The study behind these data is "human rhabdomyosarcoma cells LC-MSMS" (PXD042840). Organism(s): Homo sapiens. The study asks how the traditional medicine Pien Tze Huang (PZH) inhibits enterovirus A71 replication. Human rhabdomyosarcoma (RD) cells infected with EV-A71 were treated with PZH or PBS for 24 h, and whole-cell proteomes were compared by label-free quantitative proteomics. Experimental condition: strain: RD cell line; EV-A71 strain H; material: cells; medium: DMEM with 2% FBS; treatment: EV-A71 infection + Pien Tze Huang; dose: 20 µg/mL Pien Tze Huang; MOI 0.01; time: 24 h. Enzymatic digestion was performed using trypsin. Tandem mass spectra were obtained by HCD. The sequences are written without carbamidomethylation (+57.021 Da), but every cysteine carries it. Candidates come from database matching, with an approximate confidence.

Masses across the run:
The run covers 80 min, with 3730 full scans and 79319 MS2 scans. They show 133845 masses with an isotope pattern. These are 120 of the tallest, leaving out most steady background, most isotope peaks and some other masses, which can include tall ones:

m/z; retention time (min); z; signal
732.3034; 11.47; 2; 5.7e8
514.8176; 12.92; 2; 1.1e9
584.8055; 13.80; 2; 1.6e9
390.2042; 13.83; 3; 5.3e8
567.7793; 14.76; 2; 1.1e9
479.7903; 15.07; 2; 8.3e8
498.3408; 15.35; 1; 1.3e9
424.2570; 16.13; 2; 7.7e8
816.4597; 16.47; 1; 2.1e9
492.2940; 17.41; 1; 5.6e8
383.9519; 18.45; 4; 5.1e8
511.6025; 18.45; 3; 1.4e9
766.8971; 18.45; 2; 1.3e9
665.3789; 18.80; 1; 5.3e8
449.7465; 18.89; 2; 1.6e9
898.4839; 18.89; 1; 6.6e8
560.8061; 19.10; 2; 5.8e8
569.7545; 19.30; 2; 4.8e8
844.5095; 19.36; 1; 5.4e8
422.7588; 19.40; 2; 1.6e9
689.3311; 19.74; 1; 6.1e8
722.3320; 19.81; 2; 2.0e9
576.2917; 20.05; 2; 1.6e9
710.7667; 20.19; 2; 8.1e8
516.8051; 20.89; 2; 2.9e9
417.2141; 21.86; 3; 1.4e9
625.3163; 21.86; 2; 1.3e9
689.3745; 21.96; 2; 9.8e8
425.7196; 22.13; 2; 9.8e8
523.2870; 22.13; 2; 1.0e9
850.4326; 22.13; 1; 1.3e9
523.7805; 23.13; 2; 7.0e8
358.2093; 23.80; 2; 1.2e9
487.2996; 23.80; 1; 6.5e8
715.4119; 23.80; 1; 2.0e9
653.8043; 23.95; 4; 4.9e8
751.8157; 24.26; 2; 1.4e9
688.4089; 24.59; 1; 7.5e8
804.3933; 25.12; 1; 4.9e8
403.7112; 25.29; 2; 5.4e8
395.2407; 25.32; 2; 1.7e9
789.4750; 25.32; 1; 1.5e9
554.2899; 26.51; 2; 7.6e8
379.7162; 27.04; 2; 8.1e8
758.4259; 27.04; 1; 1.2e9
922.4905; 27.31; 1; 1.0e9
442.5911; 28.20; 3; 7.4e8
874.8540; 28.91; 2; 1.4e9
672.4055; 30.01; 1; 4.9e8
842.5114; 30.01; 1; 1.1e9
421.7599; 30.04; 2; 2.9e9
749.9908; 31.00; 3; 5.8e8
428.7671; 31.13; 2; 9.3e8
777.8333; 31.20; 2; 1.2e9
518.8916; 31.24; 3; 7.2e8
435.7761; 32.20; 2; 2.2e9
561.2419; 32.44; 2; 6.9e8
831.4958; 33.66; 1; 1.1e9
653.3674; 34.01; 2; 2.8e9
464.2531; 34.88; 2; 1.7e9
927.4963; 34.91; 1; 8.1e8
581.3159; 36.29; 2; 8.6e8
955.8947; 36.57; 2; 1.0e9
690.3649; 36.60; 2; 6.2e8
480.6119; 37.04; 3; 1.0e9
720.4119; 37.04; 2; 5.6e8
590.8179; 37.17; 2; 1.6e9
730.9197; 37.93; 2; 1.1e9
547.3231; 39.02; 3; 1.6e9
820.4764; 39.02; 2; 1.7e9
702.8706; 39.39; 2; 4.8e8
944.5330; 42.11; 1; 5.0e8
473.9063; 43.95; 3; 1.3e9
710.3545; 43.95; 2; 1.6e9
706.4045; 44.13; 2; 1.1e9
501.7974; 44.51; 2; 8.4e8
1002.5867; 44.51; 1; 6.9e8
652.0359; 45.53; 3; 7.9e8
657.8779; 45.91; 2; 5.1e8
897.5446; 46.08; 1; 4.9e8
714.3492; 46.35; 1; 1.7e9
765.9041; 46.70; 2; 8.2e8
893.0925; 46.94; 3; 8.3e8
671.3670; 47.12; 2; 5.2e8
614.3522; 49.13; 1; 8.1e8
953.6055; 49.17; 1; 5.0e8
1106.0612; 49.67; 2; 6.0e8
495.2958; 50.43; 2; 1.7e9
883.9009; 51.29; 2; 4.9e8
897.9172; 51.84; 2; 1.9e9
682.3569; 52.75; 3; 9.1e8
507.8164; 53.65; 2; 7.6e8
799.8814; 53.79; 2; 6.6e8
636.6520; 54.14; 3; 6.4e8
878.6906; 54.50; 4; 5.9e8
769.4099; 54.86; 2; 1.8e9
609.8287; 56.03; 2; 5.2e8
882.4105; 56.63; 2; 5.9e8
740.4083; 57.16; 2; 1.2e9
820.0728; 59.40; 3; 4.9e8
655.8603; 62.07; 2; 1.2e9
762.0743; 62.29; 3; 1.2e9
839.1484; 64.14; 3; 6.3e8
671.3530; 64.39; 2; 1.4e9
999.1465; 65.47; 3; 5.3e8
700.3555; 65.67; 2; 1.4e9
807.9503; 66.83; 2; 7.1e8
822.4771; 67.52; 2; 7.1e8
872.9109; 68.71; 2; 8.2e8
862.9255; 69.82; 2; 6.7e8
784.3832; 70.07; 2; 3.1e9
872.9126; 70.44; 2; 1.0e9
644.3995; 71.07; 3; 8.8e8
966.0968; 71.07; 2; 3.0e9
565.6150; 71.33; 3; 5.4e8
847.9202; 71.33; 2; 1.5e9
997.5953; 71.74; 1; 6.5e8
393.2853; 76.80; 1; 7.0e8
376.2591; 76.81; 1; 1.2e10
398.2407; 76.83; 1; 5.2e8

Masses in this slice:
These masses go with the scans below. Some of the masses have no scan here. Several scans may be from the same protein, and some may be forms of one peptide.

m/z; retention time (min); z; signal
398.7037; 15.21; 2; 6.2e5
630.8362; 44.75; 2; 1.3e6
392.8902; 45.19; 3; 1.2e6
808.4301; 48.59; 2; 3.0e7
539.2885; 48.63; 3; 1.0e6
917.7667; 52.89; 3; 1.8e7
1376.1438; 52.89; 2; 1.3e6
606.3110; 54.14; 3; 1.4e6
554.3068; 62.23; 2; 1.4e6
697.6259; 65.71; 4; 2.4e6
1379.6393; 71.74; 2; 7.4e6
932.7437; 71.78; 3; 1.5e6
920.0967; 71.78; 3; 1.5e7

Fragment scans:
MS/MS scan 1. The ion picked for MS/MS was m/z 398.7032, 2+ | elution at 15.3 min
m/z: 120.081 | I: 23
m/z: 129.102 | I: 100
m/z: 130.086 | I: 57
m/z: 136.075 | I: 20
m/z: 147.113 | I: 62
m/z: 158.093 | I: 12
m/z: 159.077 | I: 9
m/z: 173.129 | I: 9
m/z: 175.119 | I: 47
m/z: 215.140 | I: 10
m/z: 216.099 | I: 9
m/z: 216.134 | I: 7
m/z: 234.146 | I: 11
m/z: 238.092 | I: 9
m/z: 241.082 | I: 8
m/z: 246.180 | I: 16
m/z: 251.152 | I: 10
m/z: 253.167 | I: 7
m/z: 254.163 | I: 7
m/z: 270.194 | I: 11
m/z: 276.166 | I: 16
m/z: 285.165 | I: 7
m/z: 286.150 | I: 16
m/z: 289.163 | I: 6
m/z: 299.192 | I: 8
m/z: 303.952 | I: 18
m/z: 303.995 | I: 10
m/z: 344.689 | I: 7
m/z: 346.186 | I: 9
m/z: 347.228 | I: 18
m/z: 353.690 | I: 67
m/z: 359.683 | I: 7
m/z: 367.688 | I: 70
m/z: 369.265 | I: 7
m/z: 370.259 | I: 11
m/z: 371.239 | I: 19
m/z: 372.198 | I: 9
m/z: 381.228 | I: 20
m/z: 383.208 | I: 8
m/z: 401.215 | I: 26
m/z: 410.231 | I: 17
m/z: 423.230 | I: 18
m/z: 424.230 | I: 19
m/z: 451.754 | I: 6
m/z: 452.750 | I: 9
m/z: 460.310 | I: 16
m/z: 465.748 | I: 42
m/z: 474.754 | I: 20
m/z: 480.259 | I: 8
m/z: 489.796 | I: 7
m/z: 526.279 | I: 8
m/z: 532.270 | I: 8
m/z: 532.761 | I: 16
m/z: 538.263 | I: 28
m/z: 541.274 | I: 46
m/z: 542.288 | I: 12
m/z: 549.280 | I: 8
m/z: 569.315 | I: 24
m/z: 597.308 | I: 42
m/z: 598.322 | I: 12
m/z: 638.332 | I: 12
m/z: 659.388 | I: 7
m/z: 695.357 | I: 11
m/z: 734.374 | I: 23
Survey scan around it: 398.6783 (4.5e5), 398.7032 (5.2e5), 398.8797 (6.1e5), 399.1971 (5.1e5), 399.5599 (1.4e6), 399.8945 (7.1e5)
Assignments:
120.08	imm F
158.09	y1-NH3
159.08	b2
175.12	y1
216.10	b3
480.26	y4
638.33	y6
695.36	y7
Rank 1: TGGTTFGR (high)

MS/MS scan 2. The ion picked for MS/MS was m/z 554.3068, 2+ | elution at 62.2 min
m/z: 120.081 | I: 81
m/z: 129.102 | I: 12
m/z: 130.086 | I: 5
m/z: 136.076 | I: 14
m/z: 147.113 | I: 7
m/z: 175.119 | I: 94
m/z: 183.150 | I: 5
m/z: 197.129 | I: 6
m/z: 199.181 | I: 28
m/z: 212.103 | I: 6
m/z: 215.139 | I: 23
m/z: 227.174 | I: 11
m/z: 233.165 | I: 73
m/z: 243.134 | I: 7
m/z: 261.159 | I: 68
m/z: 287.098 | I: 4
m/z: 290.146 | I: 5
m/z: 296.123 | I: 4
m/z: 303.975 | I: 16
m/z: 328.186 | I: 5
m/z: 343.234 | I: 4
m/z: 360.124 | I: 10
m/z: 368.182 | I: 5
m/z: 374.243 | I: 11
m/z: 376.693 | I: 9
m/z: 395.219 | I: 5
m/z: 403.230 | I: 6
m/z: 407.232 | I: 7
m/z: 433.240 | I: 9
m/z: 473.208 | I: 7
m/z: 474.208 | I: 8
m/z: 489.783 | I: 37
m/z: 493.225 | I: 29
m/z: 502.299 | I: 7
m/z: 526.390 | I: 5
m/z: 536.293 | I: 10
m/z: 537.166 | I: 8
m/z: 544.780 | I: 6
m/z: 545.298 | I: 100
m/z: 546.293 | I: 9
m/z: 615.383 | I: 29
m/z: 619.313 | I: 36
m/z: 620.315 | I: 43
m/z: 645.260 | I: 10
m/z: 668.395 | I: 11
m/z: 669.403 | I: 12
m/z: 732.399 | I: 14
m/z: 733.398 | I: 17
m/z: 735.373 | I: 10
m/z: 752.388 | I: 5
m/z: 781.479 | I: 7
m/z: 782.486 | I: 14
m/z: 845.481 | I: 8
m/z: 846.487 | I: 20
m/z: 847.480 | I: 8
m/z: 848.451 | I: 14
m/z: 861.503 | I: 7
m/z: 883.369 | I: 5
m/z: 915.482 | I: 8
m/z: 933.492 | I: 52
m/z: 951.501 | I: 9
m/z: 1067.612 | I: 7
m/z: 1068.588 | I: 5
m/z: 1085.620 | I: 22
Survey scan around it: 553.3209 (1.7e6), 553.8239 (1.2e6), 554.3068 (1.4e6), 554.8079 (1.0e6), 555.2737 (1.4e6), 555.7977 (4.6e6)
Assignments:
175.12	y1
199.18	II-CO internal
215.14	a2
227.17	II internal
243.13	b2
290.15	y2
328.19	VLD internal
368.18	y6-NH3++
403.23	y3
433.24	y7++
489.78	y8++
493.23	b4
502.30	y4
545.30	precursor-H2O++
615.38	y5
735.37	y6-NH3
752.39	y6
848.45	y7-NH3
915.48	b8-H2O
933.49	b8
Rank 1: EIIDLVLDR plus a sodium ion in place of a proton (+21.982 Da), site not determined (high)

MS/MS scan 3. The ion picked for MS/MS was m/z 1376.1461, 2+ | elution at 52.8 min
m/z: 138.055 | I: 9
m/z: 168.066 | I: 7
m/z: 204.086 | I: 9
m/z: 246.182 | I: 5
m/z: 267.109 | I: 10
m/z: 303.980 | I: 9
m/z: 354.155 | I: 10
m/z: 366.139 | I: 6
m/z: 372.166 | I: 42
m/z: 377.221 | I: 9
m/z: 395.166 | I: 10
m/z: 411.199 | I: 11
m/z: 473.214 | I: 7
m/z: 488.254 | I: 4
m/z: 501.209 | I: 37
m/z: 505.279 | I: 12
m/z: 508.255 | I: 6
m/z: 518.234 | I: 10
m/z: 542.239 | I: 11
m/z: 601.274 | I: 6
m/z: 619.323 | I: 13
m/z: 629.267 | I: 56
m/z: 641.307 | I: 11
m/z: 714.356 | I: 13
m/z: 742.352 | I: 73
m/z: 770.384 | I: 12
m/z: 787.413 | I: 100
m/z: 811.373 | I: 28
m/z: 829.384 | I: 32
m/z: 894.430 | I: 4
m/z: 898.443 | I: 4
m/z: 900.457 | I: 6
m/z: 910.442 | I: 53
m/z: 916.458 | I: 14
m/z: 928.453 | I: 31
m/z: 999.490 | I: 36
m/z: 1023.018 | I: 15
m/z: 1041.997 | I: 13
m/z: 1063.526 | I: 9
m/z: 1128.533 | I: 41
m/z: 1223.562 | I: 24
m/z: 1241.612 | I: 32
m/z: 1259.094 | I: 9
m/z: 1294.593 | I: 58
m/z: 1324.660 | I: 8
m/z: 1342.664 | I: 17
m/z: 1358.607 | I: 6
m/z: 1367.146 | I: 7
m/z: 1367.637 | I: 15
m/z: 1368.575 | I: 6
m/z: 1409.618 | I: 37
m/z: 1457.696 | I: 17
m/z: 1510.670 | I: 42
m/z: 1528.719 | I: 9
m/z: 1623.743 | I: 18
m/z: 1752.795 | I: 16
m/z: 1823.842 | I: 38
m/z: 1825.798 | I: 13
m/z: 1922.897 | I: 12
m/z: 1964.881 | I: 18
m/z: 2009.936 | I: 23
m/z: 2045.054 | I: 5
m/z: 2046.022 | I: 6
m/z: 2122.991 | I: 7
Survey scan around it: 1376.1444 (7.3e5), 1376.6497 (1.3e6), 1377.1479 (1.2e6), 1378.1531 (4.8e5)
Assignments:
246.18	y2
267.11	HE internal
354.16	b3-H2O
372.17	b3
377.22	y3
395.17	HEQ internal
411.20	PANQ internal
473.21	a4
488.25	y4-NH3
501.21	b4
505.28	y4
508.26	HEQL internal
542.24	PANQM internal
601.27	a5
619.32	y5
629.27	b5
641.31	PANQMV internal
714.36	a6
742.35	b6
770.38	y7-NH3
787.41	y7
811.37	b7-H2O
829.38	b7
898.44	y8-H2O
900.46	a8
910.44	b8-H2O
916.46	y8
928.45	b8
999.49	b9
1063.53	y9
1128.53	b10
1223.56	y10
1241.61	b11
1259.09	y22++
1294.59	y11
1324.66	b12-H2O
1342.66	b12
1367.15	precursor-H2O++
1367.64	precursor-NH3++
1409.62	y12
1457.70	b13
1510.67	y13
1528.72	b14
1623.74	y14
1752.80	y15
1823.84	y16
1922.90	y17
1964.88	b17
2009.94	y18
Rank 1: AYHEQLSVAEITN(+0.98)ACFEPANQMVK (very high)

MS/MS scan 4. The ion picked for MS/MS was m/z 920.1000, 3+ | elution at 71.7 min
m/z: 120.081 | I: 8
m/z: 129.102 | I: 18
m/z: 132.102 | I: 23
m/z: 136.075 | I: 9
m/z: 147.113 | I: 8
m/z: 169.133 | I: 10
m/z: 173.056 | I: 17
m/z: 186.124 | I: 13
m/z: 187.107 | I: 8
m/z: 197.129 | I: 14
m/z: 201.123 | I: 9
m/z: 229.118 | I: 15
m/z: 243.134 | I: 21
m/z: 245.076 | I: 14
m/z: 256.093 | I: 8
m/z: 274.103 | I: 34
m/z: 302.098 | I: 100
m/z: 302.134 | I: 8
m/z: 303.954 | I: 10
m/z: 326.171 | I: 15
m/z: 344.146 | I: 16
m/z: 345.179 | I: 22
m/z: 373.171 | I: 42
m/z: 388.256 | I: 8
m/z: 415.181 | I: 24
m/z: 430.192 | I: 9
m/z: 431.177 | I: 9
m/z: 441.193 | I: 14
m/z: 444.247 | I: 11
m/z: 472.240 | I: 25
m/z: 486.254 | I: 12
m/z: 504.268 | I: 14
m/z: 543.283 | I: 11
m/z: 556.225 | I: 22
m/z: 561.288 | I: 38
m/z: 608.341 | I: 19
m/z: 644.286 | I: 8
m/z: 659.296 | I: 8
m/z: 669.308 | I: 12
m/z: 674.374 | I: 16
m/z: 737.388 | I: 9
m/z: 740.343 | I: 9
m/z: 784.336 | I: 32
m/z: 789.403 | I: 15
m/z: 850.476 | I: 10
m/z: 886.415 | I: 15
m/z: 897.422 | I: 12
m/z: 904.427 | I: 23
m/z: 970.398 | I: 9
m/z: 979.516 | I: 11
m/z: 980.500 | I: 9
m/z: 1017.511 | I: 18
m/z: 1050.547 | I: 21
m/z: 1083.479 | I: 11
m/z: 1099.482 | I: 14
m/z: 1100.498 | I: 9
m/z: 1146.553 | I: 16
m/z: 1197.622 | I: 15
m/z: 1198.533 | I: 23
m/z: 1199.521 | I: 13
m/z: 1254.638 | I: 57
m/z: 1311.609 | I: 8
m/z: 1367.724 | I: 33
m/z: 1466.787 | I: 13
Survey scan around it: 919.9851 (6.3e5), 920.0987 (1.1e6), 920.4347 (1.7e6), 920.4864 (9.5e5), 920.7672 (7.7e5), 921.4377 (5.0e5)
Assignments:
132.10	y1
169.13	PV-CO internal
173.06	b2
186.12	GK internal
197.13	PV internal
201.12	LS internal
229.12	VE internal
243.13	y2-H2O
245.08	ED internal
274.10	a3
302.10	b3
302.13	SDV internal
326.17	PVE internal
344.15	VED internal
415.18	b4
430.19	GKDE internal
431.18	DLSD internal
486.25	y4-H2O
504.27	y4
543.28	y5-H2O
556.23	PVEDD internal
561.29	y5
669.31	PVEDDI internal
674.37	y6
740.34	b7
789.40	y7
886.42	y8-H2O
904.43	y8
970.40	b9
1017.51	y9
1083.48	b10
1146.55	y10
1311.61	b12
Rank 1: DGELPVEDDIDLSDVELDDLGKDEL (very high)
Apparently also in the isolation window: ASDVVLGFAELEGYLQK [z=2] - y1 147.11, b4 373.17, y3 388.26, b5 472.24, y5 608.34, y6 737.39, y8 979.52, y9 1050.55, y10 1197.62, y11 1254.64, y12 1367.72, y13 1466.79

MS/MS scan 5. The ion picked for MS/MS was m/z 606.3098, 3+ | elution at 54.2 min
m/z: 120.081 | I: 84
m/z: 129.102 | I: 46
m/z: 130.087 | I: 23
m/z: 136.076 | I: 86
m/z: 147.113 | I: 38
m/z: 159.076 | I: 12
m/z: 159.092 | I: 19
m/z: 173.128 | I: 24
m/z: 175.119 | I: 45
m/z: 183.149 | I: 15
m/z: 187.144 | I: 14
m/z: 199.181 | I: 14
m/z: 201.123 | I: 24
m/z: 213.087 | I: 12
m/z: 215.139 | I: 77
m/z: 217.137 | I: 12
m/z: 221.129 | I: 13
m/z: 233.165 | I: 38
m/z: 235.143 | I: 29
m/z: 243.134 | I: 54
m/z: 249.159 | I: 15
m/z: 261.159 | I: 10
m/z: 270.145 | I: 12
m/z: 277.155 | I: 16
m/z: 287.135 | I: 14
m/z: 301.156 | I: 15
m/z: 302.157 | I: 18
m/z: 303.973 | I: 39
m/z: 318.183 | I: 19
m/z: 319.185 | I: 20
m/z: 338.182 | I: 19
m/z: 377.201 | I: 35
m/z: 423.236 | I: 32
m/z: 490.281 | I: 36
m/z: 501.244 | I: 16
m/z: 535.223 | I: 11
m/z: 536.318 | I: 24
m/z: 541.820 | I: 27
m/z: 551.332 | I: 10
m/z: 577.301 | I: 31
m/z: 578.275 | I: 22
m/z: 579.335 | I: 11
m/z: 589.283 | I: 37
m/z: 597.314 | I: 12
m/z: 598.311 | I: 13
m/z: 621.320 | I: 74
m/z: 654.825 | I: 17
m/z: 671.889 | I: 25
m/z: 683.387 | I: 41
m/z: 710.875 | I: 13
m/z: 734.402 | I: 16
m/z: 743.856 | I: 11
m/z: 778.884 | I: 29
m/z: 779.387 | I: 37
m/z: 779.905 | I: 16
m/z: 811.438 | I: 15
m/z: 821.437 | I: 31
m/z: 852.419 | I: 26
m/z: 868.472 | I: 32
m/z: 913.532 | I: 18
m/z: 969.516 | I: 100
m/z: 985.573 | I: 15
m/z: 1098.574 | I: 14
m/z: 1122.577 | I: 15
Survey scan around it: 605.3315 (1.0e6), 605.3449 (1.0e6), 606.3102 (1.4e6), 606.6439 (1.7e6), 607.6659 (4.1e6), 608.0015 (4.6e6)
Assignments:
136.08	imm Y
173.13	a2
175.12	y1
201.12	b2
338.18	b3
377.20	y3
490.28	y4
501.24	b4
621.32	y5
734.40	y6
821.44	y7
1122.58	y10
Rank 1: SIHYPPETASIMLMAR (very high)
Apparently also in the isolation window: LETGQFLTFR [z=2] - b2 243.13, y3 423.24, y4 536.32, y5 683.39, y7 868.47, y8 969.52

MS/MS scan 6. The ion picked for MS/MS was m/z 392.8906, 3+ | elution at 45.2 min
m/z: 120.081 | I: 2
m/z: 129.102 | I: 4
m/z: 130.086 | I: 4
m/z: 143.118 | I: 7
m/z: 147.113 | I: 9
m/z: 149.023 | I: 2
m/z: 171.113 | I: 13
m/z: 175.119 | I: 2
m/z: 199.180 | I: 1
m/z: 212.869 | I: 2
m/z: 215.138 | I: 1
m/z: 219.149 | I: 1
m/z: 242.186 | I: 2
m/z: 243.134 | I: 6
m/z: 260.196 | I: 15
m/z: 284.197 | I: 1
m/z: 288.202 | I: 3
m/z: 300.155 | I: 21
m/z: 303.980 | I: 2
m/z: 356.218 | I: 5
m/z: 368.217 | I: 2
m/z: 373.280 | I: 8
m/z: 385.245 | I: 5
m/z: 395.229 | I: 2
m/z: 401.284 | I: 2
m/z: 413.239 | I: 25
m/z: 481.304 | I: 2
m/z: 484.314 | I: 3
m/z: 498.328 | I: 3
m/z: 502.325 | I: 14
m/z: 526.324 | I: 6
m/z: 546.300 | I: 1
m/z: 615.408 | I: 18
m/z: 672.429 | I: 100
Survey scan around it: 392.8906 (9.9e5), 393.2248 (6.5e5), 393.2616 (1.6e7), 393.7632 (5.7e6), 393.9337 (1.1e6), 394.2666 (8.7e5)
Assignments:
120.08	imm F
175.12	y1
288.20	y2
401.28	y3
484.31	y4-H2O
502.33	y4
615.41	y5
Rank 1: NFHYITILR (high)

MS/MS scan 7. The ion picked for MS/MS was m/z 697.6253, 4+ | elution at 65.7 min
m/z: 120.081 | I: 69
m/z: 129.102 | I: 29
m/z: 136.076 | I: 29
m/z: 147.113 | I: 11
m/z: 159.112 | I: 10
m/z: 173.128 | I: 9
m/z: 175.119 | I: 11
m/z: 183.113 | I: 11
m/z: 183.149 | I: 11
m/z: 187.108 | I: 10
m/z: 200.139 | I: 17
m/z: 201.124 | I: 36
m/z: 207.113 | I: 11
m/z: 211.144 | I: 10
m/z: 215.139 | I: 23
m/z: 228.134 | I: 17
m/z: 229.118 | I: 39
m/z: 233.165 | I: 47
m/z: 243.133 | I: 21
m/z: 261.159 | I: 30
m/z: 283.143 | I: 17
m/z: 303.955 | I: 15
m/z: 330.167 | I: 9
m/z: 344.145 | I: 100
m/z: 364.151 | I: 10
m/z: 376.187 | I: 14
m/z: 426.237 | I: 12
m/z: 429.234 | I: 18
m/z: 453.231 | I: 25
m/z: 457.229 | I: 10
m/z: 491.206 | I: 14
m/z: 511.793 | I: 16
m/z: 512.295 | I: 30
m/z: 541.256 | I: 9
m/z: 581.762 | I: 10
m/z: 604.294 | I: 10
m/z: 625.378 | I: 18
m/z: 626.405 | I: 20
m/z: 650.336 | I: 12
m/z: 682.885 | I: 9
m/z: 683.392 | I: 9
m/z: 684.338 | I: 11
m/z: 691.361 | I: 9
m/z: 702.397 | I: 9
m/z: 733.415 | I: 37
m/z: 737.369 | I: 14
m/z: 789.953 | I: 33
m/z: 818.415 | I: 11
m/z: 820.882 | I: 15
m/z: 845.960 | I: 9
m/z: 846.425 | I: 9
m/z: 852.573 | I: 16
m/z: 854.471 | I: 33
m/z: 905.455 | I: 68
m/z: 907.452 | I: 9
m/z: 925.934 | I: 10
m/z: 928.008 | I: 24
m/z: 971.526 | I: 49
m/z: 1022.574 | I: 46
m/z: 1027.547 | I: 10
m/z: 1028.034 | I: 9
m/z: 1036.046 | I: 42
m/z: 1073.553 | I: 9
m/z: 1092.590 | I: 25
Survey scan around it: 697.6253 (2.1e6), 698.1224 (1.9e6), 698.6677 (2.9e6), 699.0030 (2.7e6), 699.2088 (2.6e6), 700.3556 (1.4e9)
Assignments:
120.08	imm F
175.12	y1
183.15	PL-CO internal
201.12	a2
211.14	PL internal
215.14	IT internal
229.12	b2
233.17	LF-CO internal
243.13	LE internal
261.16	LF internal
330.17	LES internal
344.15	b3
364.15	ESF internal
376.19	DLF internal
429.23	a4
457.23	b4
511.79	y9++
512.30	y4
604.29	b5
625.38	y11++
682.89	y12++
683.39	y12++ 13C
684.34	y6
733.42	y13++
789.95	y14++
845.96	y15-NH3++
846.43	b7
854.47	y15++
928.01	y16++
971.53	y17++
1022.57	y9
1027.55	y18-NH3++
1036.05	y18++
1092.59	y19++
Rank 1: LDDLFLESFEITDVKPLKGDHLSR (very high)

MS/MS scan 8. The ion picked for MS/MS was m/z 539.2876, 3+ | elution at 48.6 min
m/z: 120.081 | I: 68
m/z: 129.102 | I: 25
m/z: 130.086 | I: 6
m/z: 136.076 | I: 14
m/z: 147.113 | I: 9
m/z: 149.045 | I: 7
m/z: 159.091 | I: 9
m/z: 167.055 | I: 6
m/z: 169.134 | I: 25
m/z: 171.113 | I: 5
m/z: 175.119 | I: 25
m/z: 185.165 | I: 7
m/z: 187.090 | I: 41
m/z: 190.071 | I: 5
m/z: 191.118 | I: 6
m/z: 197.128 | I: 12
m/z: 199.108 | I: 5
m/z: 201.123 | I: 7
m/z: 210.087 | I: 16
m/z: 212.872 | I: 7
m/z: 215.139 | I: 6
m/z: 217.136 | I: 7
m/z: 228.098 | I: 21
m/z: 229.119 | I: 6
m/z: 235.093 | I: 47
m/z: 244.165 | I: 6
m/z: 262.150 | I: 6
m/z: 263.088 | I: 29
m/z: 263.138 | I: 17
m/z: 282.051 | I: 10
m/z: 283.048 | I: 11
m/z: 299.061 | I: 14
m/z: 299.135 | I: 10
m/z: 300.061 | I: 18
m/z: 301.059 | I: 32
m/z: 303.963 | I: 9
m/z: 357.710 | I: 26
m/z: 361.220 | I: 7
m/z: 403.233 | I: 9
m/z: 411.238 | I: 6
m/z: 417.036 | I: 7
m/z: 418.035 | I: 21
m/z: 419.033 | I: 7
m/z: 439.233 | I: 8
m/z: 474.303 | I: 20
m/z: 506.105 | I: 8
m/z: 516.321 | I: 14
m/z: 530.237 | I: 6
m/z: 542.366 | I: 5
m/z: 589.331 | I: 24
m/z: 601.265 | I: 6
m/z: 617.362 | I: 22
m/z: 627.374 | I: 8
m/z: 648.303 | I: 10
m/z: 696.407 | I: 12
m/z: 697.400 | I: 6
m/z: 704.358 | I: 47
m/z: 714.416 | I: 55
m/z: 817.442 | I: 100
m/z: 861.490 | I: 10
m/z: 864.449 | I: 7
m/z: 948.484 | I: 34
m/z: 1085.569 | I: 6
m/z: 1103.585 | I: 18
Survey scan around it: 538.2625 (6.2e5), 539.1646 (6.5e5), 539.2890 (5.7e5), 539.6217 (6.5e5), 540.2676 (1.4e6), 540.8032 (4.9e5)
Assignments:
120.08	imm F
175.12	y1
228.10	b3-H2O
299.14	b4-H2O
357.71	y6++
403.23	y3
439.23	PVGGGA internal
516.32	y4
617.36	y5
696.41	y6-H2O
697.40	y6-NH3
714.42	y6
861.49	y7
1085.57	y11-H2O
1103.59	y11
Rank 1: GSTAPVGGGAFPTIVER (high)
Apparently also in the isolation window: MMLDDIVSR [z=2] - y2 262.15, b2 263.09, y3 361.22, y4 474.30, y5 589.33, y6 704.36, y7 817.44, y8 948.48

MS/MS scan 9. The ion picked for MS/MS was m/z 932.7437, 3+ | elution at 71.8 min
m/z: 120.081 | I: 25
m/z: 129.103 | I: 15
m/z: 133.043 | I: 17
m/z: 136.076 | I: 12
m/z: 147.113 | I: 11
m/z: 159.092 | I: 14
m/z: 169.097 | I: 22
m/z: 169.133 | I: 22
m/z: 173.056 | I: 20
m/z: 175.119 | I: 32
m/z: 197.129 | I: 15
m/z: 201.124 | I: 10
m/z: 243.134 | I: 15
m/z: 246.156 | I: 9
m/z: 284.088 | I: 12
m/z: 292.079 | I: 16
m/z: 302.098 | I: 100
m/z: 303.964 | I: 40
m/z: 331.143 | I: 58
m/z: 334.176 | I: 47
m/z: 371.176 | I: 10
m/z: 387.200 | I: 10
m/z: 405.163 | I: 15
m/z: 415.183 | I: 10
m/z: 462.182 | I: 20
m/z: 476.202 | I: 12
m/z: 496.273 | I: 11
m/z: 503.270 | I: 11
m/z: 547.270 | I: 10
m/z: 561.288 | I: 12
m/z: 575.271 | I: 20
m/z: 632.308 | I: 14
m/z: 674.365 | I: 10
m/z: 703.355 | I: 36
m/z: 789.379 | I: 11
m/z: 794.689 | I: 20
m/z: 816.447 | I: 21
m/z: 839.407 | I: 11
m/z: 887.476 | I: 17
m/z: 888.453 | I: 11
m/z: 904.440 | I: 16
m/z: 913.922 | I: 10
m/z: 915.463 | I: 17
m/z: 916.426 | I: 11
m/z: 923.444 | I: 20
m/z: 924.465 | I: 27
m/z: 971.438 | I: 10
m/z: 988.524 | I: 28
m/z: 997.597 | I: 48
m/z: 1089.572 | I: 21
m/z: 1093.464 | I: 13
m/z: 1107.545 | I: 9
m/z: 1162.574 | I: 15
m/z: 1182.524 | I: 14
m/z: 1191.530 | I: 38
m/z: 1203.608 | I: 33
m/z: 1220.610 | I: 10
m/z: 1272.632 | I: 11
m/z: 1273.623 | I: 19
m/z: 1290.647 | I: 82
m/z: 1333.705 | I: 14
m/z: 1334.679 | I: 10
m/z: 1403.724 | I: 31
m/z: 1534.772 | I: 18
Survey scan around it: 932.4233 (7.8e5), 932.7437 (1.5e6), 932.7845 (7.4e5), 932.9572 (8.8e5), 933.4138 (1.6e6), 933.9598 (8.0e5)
Assignments:
173.06	b2
243.13	y2-H2O
284.09	b3-H2O
302.10	b3
415.18	b4
561.29	y5
674.37	y6
904.44	y8
913.92	y16++
971.44	y17++
1093.46	y19++
1182.52	y21-H2O++
1191.53	y21++
Rank 1: DGELPVEDDIDLSDVELDDLGKDEL + a calcium ion in place of two protons (+37.947 Da) (site open) (low)

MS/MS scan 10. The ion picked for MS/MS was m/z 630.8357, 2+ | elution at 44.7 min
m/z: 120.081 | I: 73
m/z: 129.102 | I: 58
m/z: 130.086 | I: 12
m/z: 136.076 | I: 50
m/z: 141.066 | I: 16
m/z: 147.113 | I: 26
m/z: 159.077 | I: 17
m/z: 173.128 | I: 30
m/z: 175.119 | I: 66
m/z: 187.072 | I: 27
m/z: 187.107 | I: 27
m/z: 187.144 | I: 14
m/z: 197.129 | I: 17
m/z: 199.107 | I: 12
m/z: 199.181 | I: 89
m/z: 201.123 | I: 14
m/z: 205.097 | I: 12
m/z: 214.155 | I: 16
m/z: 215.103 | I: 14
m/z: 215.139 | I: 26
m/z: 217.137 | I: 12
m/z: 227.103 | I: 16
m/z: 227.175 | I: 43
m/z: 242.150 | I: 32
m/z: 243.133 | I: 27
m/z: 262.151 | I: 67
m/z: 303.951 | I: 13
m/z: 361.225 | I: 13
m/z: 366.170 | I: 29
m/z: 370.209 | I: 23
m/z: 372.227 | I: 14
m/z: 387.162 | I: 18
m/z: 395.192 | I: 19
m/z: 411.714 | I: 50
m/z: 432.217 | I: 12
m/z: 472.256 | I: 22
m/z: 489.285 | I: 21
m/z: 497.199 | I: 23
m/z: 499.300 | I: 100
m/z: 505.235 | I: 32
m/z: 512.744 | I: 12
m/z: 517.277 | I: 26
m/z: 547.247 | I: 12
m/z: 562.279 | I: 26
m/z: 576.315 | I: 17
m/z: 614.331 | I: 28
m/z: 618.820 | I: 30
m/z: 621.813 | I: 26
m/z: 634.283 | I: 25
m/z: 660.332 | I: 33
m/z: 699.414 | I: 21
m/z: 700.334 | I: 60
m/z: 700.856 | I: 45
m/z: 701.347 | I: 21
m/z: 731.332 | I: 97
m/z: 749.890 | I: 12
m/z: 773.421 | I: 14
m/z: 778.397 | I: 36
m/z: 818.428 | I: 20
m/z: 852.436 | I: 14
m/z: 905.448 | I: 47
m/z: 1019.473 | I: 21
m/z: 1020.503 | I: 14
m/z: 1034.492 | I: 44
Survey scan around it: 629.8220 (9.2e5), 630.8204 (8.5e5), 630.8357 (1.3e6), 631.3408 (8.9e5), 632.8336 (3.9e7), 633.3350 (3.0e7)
Assignments:
120.08	imm F
175.12	y1
199.18	a2
227.18	b2
499.30	y4
614.33	y5
905.45	y8
1034.49	y9
Rank 1: LLESGFDPNIR (very high)

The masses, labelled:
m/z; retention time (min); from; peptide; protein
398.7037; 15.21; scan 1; TGGTTFGR; HS6ST2 (or a close relative)
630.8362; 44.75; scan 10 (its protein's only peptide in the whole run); LLESGFDPNIR; ANKRD46 (rests on one peptide)
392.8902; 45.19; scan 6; NFHYITILR; HS6ST2
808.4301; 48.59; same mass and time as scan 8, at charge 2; GSTAPVGGGAFPTIVER; PDIA6
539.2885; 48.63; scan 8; GSTAPVGGGAFPTIVER; PDIA6
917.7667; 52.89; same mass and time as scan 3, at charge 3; AYHEQLSVAEITN(+0.98)ACFEPANQMVK; TUBA1B (or a close relative)
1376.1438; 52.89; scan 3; AYHEQLSVAEITN(+0.98)ACFEPANQMVK; TUBA1B (or a close relative)
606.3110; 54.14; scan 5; SIHYPPETASIMLMAR; SMYD5
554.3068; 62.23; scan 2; EIIDLVLDR and a sodium ion in place of a proton (+21.982 Da), position not fixed by the fragments; TUBA1B (or a close relative)
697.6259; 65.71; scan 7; LDDLFLESFEITDVKPLKGDHLSR; PNO1
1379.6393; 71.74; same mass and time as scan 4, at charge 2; DGELPVEDDIDLSDVELDDLGKDEL; PDIA6
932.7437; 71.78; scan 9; DGELPVEDDIDLSDVELDDLGKDEL plus a calcium ion in place of two protons (+37.947 Da), site not determined (only a guess); PDIA6, if the peptide is right
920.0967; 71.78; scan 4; DGELPVEDDIDLSDVELDDLGKDEL; PDIA6

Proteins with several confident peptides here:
- Scans 1 and 6: 2 peptides of Heparan-sulfate 6-O-sulfotransferase 2 (HS6ST2, Q96MM7). These scans cover residues 237-244 and 317-325 of its 605 residues. 1 of the peptides could also come from a close relative.
- Scans 2 and 3: 2 peptides of Tubulin alpha-1B chain (TUBA1B, P68363). These scans cover residues 113-121 and 281-304 of its 451 residues. Each could also come from a close relative.
- Scans 4 and 8: 2 peptides of Protein disulfide-isomerase A6 (PDIA6, Q15084). These scans cover residues 393-409 and 416-440 of its 440 residues. Scan 9 may belong here too.